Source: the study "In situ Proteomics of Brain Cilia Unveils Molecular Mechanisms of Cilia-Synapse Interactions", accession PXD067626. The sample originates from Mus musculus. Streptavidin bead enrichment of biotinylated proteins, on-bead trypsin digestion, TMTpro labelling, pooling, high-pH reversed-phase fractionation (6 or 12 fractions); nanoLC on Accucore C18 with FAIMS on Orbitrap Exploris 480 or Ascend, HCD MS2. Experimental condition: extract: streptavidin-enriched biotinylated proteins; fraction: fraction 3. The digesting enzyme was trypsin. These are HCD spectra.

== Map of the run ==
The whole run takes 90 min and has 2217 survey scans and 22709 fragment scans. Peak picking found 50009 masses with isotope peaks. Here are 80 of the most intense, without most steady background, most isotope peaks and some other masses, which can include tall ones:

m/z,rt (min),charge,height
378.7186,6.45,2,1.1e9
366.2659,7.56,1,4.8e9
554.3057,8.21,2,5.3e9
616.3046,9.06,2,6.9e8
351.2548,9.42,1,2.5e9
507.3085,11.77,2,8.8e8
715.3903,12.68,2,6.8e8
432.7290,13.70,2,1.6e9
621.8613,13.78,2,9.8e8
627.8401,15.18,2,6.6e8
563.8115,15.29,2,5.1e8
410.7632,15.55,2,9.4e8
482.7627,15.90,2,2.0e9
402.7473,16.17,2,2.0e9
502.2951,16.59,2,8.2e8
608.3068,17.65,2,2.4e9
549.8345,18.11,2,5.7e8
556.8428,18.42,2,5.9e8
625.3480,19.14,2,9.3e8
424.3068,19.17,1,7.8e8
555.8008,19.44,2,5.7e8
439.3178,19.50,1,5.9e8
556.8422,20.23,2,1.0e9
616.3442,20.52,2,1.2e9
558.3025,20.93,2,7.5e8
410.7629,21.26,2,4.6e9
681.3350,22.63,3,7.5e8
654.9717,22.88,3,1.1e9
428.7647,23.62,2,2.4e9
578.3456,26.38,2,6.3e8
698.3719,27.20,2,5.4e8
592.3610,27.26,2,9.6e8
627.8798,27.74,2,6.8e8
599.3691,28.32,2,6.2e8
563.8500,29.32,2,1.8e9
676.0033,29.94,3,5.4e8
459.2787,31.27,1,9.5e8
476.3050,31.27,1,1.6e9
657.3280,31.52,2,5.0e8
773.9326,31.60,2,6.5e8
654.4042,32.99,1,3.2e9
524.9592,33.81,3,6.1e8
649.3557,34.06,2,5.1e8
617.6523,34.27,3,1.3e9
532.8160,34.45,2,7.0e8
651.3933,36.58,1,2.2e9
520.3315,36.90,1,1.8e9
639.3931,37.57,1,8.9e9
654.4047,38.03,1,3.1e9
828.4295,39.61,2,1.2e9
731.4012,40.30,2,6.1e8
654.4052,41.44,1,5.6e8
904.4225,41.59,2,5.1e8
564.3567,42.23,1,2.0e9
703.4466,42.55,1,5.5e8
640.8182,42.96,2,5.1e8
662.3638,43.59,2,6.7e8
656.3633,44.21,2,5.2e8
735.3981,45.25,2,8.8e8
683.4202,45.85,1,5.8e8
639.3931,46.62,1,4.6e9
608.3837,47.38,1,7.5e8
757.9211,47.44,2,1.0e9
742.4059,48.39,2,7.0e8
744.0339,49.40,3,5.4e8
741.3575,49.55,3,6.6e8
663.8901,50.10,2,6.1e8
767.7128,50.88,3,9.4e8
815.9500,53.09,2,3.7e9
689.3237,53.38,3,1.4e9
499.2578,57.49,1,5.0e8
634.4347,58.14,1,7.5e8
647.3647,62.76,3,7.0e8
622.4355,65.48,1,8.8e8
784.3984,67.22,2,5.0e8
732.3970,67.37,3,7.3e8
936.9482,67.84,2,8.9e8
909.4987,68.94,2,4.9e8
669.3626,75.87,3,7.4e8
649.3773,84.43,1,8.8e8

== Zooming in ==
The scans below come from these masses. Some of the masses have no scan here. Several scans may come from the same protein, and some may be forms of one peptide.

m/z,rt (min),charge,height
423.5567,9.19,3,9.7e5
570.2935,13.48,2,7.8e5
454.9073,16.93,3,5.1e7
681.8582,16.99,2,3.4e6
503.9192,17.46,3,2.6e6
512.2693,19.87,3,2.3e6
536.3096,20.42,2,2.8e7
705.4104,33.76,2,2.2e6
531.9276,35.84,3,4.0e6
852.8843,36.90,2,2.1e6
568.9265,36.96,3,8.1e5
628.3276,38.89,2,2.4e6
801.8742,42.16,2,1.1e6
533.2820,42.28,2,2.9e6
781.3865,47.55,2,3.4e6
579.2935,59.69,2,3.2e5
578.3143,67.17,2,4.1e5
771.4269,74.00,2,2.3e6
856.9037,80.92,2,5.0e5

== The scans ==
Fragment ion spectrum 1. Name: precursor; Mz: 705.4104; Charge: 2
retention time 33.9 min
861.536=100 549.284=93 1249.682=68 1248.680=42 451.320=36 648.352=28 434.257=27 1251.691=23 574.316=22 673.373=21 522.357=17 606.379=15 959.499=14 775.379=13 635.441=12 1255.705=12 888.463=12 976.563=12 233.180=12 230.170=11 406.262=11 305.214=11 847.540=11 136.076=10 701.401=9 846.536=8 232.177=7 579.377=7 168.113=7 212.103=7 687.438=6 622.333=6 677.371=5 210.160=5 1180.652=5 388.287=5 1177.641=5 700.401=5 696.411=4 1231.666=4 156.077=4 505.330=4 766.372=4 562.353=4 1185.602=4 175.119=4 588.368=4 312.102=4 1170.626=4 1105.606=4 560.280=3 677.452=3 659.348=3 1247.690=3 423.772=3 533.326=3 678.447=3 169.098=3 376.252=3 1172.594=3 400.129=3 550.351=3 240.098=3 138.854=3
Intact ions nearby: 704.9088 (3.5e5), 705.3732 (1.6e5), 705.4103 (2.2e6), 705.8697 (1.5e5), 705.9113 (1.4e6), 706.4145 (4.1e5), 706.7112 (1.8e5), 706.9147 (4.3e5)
Best hit: (+304.21)-EDPELAK(+304.21) (0.95)
Protein: E3 ubiquitin-protein ligase TRIP12 (Trip12, G5E870)
Peak identities: 861.536 [y5], 549.284 [b2], 451.320 [y1], 434.257 [b1], 522.357 [y2], 959.499 [b6], 775.379 [b4], 635.441 [y3], 888.463 [b5], 976.563 [y6], 406.262 [a1], 305.214 [whole tag], 696.411 [prec-H2O++], 505.330 [y2-NH3]

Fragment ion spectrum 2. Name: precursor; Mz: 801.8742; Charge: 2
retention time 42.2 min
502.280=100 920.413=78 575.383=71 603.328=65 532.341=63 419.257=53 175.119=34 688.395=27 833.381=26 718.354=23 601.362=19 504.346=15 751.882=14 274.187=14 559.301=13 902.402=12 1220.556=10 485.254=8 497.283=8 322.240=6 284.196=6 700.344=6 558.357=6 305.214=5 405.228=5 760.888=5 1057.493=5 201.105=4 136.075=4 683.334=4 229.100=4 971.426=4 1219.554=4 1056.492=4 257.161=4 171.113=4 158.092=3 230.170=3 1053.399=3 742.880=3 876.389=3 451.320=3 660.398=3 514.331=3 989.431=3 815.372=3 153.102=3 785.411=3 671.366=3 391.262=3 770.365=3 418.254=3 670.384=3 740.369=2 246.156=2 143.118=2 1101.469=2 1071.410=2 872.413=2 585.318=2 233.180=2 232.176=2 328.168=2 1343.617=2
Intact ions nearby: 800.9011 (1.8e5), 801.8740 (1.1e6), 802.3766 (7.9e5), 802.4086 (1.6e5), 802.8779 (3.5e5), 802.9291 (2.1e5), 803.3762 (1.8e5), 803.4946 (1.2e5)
Best hit: (+304.21)-NLC(+47.98)SDDTPMVR (0.90)
Protein: Serine/threonine-protein phosphatase 2A 65 kDa regulatory subunit A alpha isoform (Ppp2r1a, Q76MZ3)
Peak identities: 502.280 [y4], 920.413 [y8], 603.328 [y5], 532.341 [b2], 419.257 [b1], 175.119 [y1], 833.381 [y7], 718.354 [y6], 504.346 [a2], 274.187 [y2], 902.402 [y8-H2O], 485.254 [y4-NH3], 700.344 [y6-H2O], 305.214 [whole tag], 405.228 [y3], 201.105 [int PM-CO], 683.334 [b3], 229.100 [int PM], 257.161 [y2-NH3], 158.092 [y1-NH3], 1053.399 [y9-H2O], 514.331 [b2-H2O], 815.372 [y7-H2O], 391.262 [a1], 770.365 [b4], 1101.469 [b7], 1071.410 [y9], 585.318 [y5-H2O], 328.168 [int PMV]

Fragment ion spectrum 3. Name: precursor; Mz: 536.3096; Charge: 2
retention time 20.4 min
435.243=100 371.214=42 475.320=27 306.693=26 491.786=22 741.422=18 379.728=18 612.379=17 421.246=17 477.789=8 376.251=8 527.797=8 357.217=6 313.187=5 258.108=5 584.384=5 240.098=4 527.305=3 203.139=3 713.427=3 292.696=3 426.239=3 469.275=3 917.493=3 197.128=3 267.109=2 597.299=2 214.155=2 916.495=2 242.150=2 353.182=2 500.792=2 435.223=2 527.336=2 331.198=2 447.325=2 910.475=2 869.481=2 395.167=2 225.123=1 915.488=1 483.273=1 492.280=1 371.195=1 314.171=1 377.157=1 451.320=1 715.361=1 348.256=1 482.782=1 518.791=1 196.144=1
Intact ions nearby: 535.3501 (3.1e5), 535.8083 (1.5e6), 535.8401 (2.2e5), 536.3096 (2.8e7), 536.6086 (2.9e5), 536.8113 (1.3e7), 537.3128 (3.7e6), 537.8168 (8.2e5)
Best hit: (+304.21)-AVHEQLA (0.98)
Protein: Bromodomain-containing protein 2 (Brd2, Q7JJ13) (or a close relative)
Peak identities: 435.243 [b5++], 371.214 [b4++], 475.320 [b2], 491.786 [b6++], 741.422 [b4], 612.379 [b3], 376.251 [b1], 527.797 [prec-NH3++], 313.187 [y3-H2O], 258.108 [int EQ], 584.384 [a3], 240.098 [int EQ-H2O], 527.305 [prec-H2O++], 203.139 [y2], 713.427 [a4], 426.239 [b5-H2O++], 267.109 [int HE], 597.299 [y5], 214.155 [int QL-CO], 242.150 [int QL], 353.182 [int EQL-H2O], 331.198 [y3], 447.325 [a2], 869.481 [b5], 395.167 [int HEQ], 483.273 [b6-NH3++], 371.195 [int EQL], 314.171 [y3-NH3], 377.157 [int HEQ-H2O], 348.256 [a1], 482.782 [b6-H2O++]

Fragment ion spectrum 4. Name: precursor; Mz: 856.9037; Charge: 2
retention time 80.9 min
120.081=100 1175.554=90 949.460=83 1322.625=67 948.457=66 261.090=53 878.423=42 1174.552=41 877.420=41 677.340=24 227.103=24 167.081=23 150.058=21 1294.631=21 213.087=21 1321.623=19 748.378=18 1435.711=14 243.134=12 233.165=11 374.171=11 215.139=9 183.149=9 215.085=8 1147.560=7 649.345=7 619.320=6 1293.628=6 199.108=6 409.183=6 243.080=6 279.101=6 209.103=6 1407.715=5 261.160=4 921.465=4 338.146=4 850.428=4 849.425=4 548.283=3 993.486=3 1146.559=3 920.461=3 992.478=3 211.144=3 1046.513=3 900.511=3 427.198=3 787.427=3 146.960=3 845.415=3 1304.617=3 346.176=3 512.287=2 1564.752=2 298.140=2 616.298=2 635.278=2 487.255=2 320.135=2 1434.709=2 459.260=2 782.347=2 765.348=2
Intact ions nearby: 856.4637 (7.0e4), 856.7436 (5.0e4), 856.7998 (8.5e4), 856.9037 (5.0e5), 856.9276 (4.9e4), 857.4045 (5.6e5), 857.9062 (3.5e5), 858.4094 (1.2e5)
Best hit: unidentified

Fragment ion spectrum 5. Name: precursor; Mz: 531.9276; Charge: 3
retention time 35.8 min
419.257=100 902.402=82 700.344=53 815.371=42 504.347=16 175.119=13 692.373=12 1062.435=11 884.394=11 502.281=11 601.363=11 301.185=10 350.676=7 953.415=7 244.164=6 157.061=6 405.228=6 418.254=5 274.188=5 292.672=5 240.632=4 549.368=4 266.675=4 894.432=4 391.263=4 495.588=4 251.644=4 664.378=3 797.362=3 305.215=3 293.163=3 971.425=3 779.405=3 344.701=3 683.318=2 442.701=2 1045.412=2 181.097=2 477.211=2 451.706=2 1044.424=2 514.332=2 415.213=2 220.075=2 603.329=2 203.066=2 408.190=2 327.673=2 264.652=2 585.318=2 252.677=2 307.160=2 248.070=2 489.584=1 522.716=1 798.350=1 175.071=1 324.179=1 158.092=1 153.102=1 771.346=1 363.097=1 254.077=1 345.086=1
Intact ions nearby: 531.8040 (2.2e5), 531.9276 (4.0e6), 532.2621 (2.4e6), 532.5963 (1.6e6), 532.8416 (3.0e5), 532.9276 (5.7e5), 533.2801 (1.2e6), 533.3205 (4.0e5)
Relative to scan 2, the neutral mass is about 8.97 Da lighter. Recurring here: that scan's b1, y1, y2, y3 and y4. Moved by the same mass: that scan's y9 to 1062.435.
Best hit: (+304.21)-NLC(+57.02)SDDT(-18.01)PMVR (0.50); alternatively (+304.21)-NLC(+57.02)SDD(-18.01)TPMVR (0.40)
Same sequence; the site is what is uncertain.
Protein: Serine/threonine-protein phosphatase 2A 65 kDa regulatory subunit A alpha isoform (Ppp2r1a, Q76MZ3)
Peak identities (first sequence): 419.257 [b1], 902.402 [y8], 700.344 [y6], 815.371 [y7], 504.347 [a2], 175.119 [y1], 692.373 [b3], 1062.435 [y9], 884.394 [y8-H2O], 502.281 [y4], 350.676 [y6++], 405.228 [y3], 274.188 [y2], 894.432 [b5], 391.263 [a1], 251.644 [y4++], 664.378 [a3], 797.362 [y7-H2O], 305.215 [whole tag], 293.163 [y5++], 779.405 [b4], 683.318 [y6-NH3], 442.701 [y8-H2O++], 1045.412 [y9-NH3], 181.097 [int T(-18.01)P], 451.706 [y8++], 1044.424 [y9-H2O], 514.332 [b2-H2O], 220.075 [int C(+57.02)S-CO], 203.066 [int SD], 408.190 [y7++], 585.318 [y5], 248.070 [int C(+57.02)S], 522.716 [y9-H2O++], 798.350 [y7-NH3], 175.071 [int SD-CO], 158.092 [y1-NH3], 153.102 [int T(-18.01)P-CO], 363.097 [int C(+57.02)SD], 345.086 [int C(+57.02)SD-H2O]

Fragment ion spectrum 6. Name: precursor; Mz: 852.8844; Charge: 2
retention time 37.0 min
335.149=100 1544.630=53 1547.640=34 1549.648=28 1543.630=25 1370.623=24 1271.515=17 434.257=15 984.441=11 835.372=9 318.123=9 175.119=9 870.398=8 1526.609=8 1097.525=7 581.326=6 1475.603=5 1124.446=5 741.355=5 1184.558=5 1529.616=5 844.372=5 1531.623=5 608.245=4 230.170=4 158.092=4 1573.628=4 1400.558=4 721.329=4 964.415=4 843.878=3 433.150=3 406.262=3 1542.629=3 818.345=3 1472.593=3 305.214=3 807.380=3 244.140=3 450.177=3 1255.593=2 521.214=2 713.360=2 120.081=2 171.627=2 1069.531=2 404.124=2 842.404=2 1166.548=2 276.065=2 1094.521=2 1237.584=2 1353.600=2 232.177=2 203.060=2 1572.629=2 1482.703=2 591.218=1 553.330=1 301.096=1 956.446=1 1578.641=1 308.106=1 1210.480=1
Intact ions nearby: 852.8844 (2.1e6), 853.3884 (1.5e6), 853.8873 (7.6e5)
Best hit: (+304.21)-EFC(+57.02)ENLSADC(+57.02)R (0.99)
Protein: Serine/threonine-protein phosphatase 2A 65 kDa regulatory subunit A alpha isoform (Ppp2r1a, Q76MZ3)
Peak identities: 335.149 [y2], 1370.623 [b9], 1271.515 [y10], 434.257 [b1], 984.441 [b5], 835.372 [y7], 318.123 [y2-NH3], 175.119 [y1], 870.398 [b4], 1097.525 [b6], 581.326 [b2], 1124.446 [y9], 741.355 [b3], 1184.558 [b7], 844.372 [prec-NH3++], 608.245 [y5], 158.092 [y1-NH3], 721.329 [y6], 964.415 [y8], 843.878 [prec-H2O++], 433.150 [y3-NH3], 406.262 [a1], 818.345 [y7-NH3], 305.214 [whole tag], 450.177 [y3], 1255.593 [b8], 521.214 [y4], 713.360 [a3], 120.081 [imm(F)], 1069.531 [a6], 404.124 [int C(+57.02)EN], 842.404 [a4], 1166.548 [b7-H2O], 276.065 [int DC(+57.02)], 1237.584 [b8-H2O], 1353.600 [b9-NH3], 591.218 [y5-NH3], 553.330 [a2], 956.446 [a5], 308.106 [int FC(+57.02)]

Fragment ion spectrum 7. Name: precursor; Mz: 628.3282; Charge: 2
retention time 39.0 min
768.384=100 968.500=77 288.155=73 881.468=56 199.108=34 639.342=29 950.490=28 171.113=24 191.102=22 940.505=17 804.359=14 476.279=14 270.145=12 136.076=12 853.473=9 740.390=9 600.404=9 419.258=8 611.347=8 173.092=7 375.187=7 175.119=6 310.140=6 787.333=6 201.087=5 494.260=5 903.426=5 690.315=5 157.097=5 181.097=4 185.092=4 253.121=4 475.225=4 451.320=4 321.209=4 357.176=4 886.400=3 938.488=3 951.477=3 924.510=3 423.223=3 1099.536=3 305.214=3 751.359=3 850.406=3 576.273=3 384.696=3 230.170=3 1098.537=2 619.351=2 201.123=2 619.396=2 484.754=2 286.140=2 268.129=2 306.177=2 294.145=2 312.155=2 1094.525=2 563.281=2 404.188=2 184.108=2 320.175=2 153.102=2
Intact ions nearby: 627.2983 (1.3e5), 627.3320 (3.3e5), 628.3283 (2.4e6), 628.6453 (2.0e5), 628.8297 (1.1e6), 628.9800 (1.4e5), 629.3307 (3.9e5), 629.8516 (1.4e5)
Best hit: (+304.21)-NGYELSPTA (0.99)
Protein: Proteasome subunit beta type-2 (Psmb2, Q9R1P3)
Peak identities: 768.384 [b4], 968.500 [b6], 288.155 [y3], 881.468 [b5], 199.108 [int PT], 639.342 [b3], 950.490 [b6-H2O], 171.113 [int PT-CO], 191.102 [y2], 940.505 [a6], 476.279 [b2], 270.145 [y3-H2O], 136.076 [imm(Y)], 853.473 [a5], 740.390 [a4], 419.258 [b1], 611.347 [a3], 173.092 [y2-H2O], 375.187 [y4], 157.097 [int SP-CO], 181.097 [int PT-H2O], 185.092 [int SP], 357.176 [y4-H2O], 951.477 [b6-NH3], 305.214 [whole tag], 751.359 [b4-NH3], 201.123 [int LS], 286.140 [int SPT], 268.129 [int SPT-H2O]

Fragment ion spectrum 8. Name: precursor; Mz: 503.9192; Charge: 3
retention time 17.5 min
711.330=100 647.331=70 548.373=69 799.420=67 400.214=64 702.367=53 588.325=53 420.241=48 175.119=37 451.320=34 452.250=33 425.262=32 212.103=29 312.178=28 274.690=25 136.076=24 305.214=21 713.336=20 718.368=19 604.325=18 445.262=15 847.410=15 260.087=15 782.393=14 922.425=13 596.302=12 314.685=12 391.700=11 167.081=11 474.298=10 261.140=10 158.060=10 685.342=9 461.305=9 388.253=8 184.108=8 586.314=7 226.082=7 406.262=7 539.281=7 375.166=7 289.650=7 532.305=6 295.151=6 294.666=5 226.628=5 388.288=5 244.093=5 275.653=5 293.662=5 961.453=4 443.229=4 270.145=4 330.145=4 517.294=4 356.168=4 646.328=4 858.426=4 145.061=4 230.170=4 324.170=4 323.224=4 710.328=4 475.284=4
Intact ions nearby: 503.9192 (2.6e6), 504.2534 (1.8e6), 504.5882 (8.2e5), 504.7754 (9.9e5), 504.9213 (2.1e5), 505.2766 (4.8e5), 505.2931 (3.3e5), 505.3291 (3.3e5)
Best hit: (+304.21)-M(+15.99)SGDPNYLHR (0.99)
Protein: Serine/threonine-protein phosphatase 2A 65 kDa regulatory subunit A alpha isoform (Ppp2r1a, Q76MZ3)
Peak identities: 711.330 [b4], 647.331 [b4-CH4SO], 799.420 [y6], 400.214 [y6++], 702.367 [y5], 588.325 [y4], 175.119 [y1], 452.250 [b1], 425.262 [y3], 212.103 [int PN], 312.178 [y2], 136.076 [imm(Y)], 305.214 [whole tag], 260.087 [int SGD], 782.393 [y6-NH3], 922.425 [b6], 596.302 [b3], 391.700 [y6-NH3++], 685.342 [y5-NH3], 184.108 [int PN-CO], 539.281 [b2], 375.166 [int PNY], 532.305 [b3-CH4SO], 295.151 [y2-NH3], 294.666 [y4++], 858.426 [b6-CH4SO], 145.061 [int SG], 475.284 [b2-CH4SO]

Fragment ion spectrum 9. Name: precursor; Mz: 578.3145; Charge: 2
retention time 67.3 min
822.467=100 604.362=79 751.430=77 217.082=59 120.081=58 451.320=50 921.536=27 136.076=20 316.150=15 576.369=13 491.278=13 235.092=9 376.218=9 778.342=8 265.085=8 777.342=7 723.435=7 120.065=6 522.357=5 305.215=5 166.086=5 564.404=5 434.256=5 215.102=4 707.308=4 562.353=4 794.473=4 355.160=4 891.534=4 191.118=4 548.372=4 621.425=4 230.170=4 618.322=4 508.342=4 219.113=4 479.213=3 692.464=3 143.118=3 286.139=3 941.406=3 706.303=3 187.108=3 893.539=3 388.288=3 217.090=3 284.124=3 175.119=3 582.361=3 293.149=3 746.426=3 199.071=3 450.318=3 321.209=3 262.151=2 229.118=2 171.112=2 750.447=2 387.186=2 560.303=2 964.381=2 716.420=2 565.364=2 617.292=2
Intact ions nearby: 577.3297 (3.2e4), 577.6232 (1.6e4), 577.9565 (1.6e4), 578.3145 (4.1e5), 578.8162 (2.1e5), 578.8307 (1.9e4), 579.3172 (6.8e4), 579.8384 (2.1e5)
Best hit: (+304.21)-EGIFAVDT (0.99)
Protein: E3 ubiquitin-protein ligase TRIP12 (Trip12, G5E870)
Peak identities: 822.467 [b5], 604.362 [b3], 751.430 [b4], 217.082 [y2-H2O], 120.081 [imm(F)], 921.536 [b6], 316.150 [y3-H2O], 576.369 [a3], 491.278 [b2], 235.092 [y2], 723.435 [a4], 120.065 [y1], 305.215 [whole tag], 434.256 [b1], 215.102 [int VD], 794.473 [a5], 191.118 [int FA-CO], 219.113 [int FA], 143.118 [int GI-CO], 286.139 [int AVD], 187.108 [int VD-CO], 893.539 [a6], 171.112 [int GI], 387.186 [y4-H2O]

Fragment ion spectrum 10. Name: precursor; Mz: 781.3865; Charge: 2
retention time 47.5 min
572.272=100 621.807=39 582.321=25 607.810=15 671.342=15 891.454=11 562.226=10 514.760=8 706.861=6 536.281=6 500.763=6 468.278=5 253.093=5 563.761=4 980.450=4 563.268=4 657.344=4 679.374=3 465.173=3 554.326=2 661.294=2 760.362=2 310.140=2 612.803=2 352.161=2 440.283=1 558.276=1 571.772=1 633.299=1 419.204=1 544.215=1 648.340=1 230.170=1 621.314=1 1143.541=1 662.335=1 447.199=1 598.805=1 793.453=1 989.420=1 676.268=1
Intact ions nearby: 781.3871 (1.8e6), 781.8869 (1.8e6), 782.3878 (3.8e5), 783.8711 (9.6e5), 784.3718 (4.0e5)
Best hit: (+304.21)-YNPPDHDVVAM (0.99)
Protein: Bromodomain-containing protein 2 (Brd2, Q7JJ13)
Peak identities: 572.272 [b7++], 621.807 [b8++], 582.321 [b2], 671.342 [b9++], 891.454 [b5], 562.226 [int PPDHD], 514.760 [b6++], 706.861 [b10++], 468.278 [b1], 253.093 [int DH], 563.761 [b7-NH3++], 980.450 [y9], 563.268 [b7-H2O++], 679.374 [b3], 465.173 [int PDHD], 554.326 [a2], 661.294 [int PPDHDV], 310.140 [int PPD], 612.803 [b8-H2O++], 352.161 [int HDV], 440.283 [a1], 1143.541 [b7], 447.199 [int PPDH]

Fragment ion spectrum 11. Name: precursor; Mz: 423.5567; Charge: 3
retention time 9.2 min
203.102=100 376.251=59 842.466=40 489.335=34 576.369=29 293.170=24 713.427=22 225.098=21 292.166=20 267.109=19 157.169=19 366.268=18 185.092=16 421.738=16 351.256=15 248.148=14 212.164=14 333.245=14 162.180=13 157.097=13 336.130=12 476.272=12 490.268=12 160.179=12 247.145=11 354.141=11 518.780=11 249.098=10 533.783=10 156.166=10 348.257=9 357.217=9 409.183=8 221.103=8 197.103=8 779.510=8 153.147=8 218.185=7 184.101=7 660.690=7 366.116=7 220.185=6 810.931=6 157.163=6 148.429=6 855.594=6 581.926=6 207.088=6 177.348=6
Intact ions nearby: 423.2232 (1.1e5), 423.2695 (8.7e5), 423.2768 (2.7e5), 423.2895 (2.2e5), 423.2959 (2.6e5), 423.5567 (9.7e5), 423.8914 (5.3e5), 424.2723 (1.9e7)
Best hit: (+304.21)-AISHEHSPS (0.99)
Protein: Serine/threonine-protein phosphatase 2A 65 kDa regulatory subunit A alpha isoform (Ppp2r1a, Q76MZ3)
Peak identities: 203.102 [y2], 376.251 [b1], 842.466 [b5], 489.335 [b2], 576.369 [b3], 713.427 [b4], 225.098 [int SH], 267.109 [int HE], 185.092 [y2-H2O], 421.738 [b5++], 336.130 [int SHE-H2O], 490.268 [b6++], 354.141 [int SHE], 249.098 [int HE-H2O], 533.783 [b7++], 348.257 [a1], 357.217 [b4++], 409.183 [y4-H2O], 197.103 [int SH-CO], 207.088 [int SH-H2O]

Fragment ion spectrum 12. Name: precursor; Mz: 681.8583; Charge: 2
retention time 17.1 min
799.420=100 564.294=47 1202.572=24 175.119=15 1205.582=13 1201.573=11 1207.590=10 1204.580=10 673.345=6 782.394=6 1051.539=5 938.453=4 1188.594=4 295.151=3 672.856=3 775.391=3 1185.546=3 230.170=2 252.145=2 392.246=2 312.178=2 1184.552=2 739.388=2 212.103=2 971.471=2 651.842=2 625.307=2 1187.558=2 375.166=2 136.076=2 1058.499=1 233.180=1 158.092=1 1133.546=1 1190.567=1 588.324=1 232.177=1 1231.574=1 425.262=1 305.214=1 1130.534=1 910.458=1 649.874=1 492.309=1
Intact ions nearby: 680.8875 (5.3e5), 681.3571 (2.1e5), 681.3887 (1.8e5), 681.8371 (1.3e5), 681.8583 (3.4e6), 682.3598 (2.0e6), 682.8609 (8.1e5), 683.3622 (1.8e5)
Against scan 8, this peptide measures about 147.03 Da lighter. The peaks in common include scan 8's y1, y2, y3, y4 and y6. Shifted by that mass: that scan's b2 to 392.246 (b1 here), b4 to 564.294 (b3 here), b6 to 775.391 (b5 here).
Best hit: (+304.21)-SGDPNYLHR (0.99)
Protein: Serine/threonine-protein phosphatase 2A 65 kDa regulatory subunit A alpha isoform (Ppp2r1a, Q76MZ3)
Peak identities: 799.420 [y6], 564.294 [b3], 175.119 [y1], 673.345 [prec-NH3++], 782.394 [y6-NH3], 1051.539 [b7], 938.453 [b6], 1188.594 [b8], 295.151 [y2-NH3], 672.856 [prec-H2O++], 775.391 [b5], 392.246 [b1], 312.178 [y2], 212.103 [int PN], 971.471 [y8], 625.307 [int PNYLH], 375.166 [int PNY], 136.076 [imm(Y)], 158.092 [y1-NH3], 588.324 [y4], 425.262 [y3], 305.214 [whole tag], 910.458 [a6]

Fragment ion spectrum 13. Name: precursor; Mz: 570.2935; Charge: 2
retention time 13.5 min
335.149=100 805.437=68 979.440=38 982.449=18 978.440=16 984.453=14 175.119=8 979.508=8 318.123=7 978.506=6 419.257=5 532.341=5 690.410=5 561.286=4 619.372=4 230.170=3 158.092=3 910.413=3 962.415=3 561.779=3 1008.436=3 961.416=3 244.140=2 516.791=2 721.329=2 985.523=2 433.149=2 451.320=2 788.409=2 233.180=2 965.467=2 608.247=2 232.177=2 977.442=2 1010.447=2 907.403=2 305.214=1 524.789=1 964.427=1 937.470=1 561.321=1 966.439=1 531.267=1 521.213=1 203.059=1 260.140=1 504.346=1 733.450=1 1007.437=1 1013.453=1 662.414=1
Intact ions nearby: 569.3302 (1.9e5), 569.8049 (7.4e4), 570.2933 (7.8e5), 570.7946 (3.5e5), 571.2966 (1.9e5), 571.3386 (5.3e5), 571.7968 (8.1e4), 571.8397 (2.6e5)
Relative to scan 6, this peptide measures about 565.18 Da lighter. The peaks in common include that scan's y1, y2, y4, y5 and y6. Shifted by that mass: scan 6's b5 to 419.257 (b1 here), b6 to 532.341 (b2 here), b7 to 619.372 (b3 here), b8 to 690.410 (b4 here), b9 to 805.437 (b5 here).
Best hit: (+304.21)-NLSADC(+57.02)R (0.99)
Protein: Serine/threonine-protein phosphatase 2A 65 kDa regulatory subunit A alpha isoform (Ppp2r1a, Q76MZ3)
Peak identities: 335.149 [y2], 805.437 [b5], 175.119 [y1], 318.123 [y2-NH3], 419.257 [b1], 532.341 [b2], 690.410 [b4], 561.286 [prec-H2O++], 619.372 [b3], 158.092 [y1-NH3], 561.779 [prec-NH3++], 721.329 [y6], 433.149 [y3-NH3], 788.409 [b5-NH3], 965.467 [b6], 608.247 [y5], 305.214 [whole tag], 937.470 [a6], 521.213 [y4], 504.346 [a2], 662.414 [a4]

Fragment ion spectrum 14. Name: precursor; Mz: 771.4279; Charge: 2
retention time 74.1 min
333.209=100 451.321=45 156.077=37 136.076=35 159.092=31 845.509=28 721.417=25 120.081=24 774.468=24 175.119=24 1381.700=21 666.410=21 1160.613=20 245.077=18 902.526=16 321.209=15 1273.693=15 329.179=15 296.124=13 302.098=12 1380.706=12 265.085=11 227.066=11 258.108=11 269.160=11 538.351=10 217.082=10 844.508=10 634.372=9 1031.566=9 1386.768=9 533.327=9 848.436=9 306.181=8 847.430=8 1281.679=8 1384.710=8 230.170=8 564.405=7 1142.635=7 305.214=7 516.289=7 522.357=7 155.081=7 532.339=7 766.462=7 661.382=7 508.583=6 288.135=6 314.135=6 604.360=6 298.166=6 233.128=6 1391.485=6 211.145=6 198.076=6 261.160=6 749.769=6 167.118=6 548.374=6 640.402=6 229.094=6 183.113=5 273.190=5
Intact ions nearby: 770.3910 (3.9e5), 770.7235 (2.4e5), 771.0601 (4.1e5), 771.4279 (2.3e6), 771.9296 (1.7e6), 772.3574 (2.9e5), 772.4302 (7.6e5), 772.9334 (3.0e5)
Best hit: (+304.21)-IDQLQEELLH (0.99)
Protein: Dynamin-like GTPase OPA1, mitochondrial (Opa1, P58281)
Peak identities: 156.077 [y1], 774.468 [b4], 1160.613 [b7], 902.526 [b5], 1273.693 [b8], 269.160 [y2], 1031.566 [b6], 1386.768 [b9], 533.327 [b2], 305.214 [whole tag], 661.382 [b3]

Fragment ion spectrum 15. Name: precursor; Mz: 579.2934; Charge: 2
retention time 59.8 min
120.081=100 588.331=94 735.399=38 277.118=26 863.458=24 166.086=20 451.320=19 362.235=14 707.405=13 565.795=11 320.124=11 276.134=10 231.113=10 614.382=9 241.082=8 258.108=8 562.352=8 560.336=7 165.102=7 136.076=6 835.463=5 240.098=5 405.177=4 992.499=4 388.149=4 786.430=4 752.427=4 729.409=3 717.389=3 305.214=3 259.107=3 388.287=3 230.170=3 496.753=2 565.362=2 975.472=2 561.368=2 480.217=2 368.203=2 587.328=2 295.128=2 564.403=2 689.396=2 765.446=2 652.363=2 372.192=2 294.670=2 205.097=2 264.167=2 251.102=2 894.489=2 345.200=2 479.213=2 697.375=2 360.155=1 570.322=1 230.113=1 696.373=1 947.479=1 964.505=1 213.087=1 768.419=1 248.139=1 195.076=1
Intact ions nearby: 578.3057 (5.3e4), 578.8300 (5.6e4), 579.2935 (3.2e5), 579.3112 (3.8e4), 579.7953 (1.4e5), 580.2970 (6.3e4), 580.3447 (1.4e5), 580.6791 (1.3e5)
Best hit: (+304.21)-GPEFQEF (0.95)
Protein: Rap1 GTPase-activating protein 1 (Rap1gap, A2ALS5)
Peak identities: 120.081 [imm(F)], 588.331 [b3], 735.399 [b4], 277.118 [y2-H2O], 863.458 [b5], 166.086 [y1], 362.235 [b1], 707.405 [a4], 276.134 [int FQ], 258.108 [int QE], 560.336 [a3], 835.463 [a5], 240.098 [int QE-H2O], 405.177 [y3-H2O], 992.499 [b6], 717.389 [b4-H2O], 305.214 [whole tag], 975.472 [b6-NH3], 295.128 [y2], 570.322 [b3-H2O], 230.113 [int QE-CO], 964.505 [a6], 248.139 [int FQ-CO]

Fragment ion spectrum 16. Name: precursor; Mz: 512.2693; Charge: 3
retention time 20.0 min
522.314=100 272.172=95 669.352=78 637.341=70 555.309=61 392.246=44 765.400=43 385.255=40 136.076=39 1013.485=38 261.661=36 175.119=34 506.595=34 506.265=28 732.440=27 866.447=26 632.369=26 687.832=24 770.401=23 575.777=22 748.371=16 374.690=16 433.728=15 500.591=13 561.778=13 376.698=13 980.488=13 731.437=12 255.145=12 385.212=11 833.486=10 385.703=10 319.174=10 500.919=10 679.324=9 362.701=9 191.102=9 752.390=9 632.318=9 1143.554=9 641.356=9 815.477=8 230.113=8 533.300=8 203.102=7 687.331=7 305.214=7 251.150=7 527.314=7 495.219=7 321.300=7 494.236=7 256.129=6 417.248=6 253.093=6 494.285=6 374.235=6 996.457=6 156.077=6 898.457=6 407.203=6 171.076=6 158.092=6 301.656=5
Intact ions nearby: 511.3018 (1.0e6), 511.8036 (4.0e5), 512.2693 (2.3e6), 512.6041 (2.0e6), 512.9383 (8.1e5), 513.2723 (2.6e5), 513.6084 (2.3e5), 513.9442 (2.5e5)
Best hit: (+304.21)-SYNTQDHLPR (0.99)
Protein: Dynamin-like GTPase OPA1, mitochondrial (Opa1, P58281)
Peak identities: 522.314 [y4], 272.172 [y2], 669.352 [b3], 637.341 [y5], 555.309 [b2], 392.246 [b1], 765.400 [y6], 385.255 [y3], 136.076 [imm(Y)], 1013.485 [b6], 261.661 [y4++], 175.119 [y1], 506.595 [prec-NH3+++], 506.265 [prec-H2O+++], 866.447 [y7], 770.401 [b4], 575.777 [b7++], 748.371 [y6-NH3], 374.690 [y6-NH3++], 433.728 [y7++], 980.488 [y8], 255.145 [y2-NH3], 319.174 [y5++], 752.390 [b4-H2O], 632.318 [b8++], 1143.554 [y9], 641.356 [a3], 230.113 [int TQ], 305.214 [whole tag], 251.150 [int HL], 527.314 [a2], 494.236 [int QDHL], 253.093 [int DH], 996.457 [b6-NH3], 898.457 [b5], 158.092 [y1-NH3]

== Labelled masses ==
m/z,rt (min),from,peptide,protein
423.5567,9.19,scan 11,(+304.21)-AISHEHSPS,Ppp2r1a
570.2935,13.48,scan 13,(+304.21)-NLSADC(+57.02)R,Ppp2r1a
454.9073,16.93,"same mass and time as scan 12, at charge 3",(+304.21)-SGDPNYLHR,Ppp2r1a
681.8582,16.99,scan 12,(+304.21)-SGDPNYLHR,Ppp2r1a
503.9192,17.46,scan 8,(+304.21)-M(+15.99)SGDPNYLHR,Ppp2r1a
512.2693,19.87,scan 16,(+304.21)-SYNTQDHLPR,Opa1
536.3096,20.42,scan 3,(+304.21)-AVHEQLA,Brd2 (or a close relative)
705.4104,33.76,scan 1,(+304.21)-EDPELAK(+304.21),Trip12
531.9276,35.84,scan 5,(+304.21)-NLC(+57.02)SDDT(-18.01)PMVR (site uncertain),Ppp2r1a
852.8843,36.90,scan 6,(+304.21)-EFC(+57.02)ENLSADC(+57.02)R,Ppp2r1a
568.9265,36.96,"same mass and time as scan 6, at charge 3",(+304.21)-EFC(+57.02)ENLSADC(+57.02)R,Ppp2r1a
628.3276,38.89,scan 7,(+304.21)-NGYELSPTA,Psmb2
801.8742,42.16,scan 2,(+304.21)-NLC(+47.98)SDDTPMVR,Ppp2r1a
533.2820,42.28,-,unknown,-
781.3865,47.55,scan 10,(+304.21)-YNPPDHDVVAM,Brd2
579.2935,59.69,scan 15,(+304.21)-GPEFQEF,Rap1gap
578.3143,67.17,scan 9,(+304.21)-EGIFAVDT,Trip12
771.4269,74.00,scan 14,(+304.21)-IDQLQEELLH,Opa1
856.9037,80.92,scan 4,unknown,-

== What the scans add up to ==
- Scans 1 and 9: 2 peptides of E3 ubiquitin-protein ligase TRIP12 (Trip12, G5E870). These scans cover residues 747-754 and 859-865 of its 2025 residues.
- Scans 2, 5, 6, 8, 11, 12 and 13: 6 peptides of Serine/threonine-protein phosphatase 2A 65 kDa regulatory subunit A alpha isoform (Ppp2r1a, Q76MZ3). These scans cover residues 114-122, 172-182, 308-318 and 489-498 of its 589 residues.
- Scans 3 and 10: 2 peptides of Bromodomain-containing protein 2 (Brd2, Q7JJ13). These scans cover residues 427-437 and 527-533 of its 798 residues. 1 of the peptides could also come from a close relative.
- Scans 14 and 16: 2 peptides of Dynamin-like GTPase OPA1, mitochondrial (Opa1, P58281). These scans cover residues 215-224 and 281-290 of its 960 residues.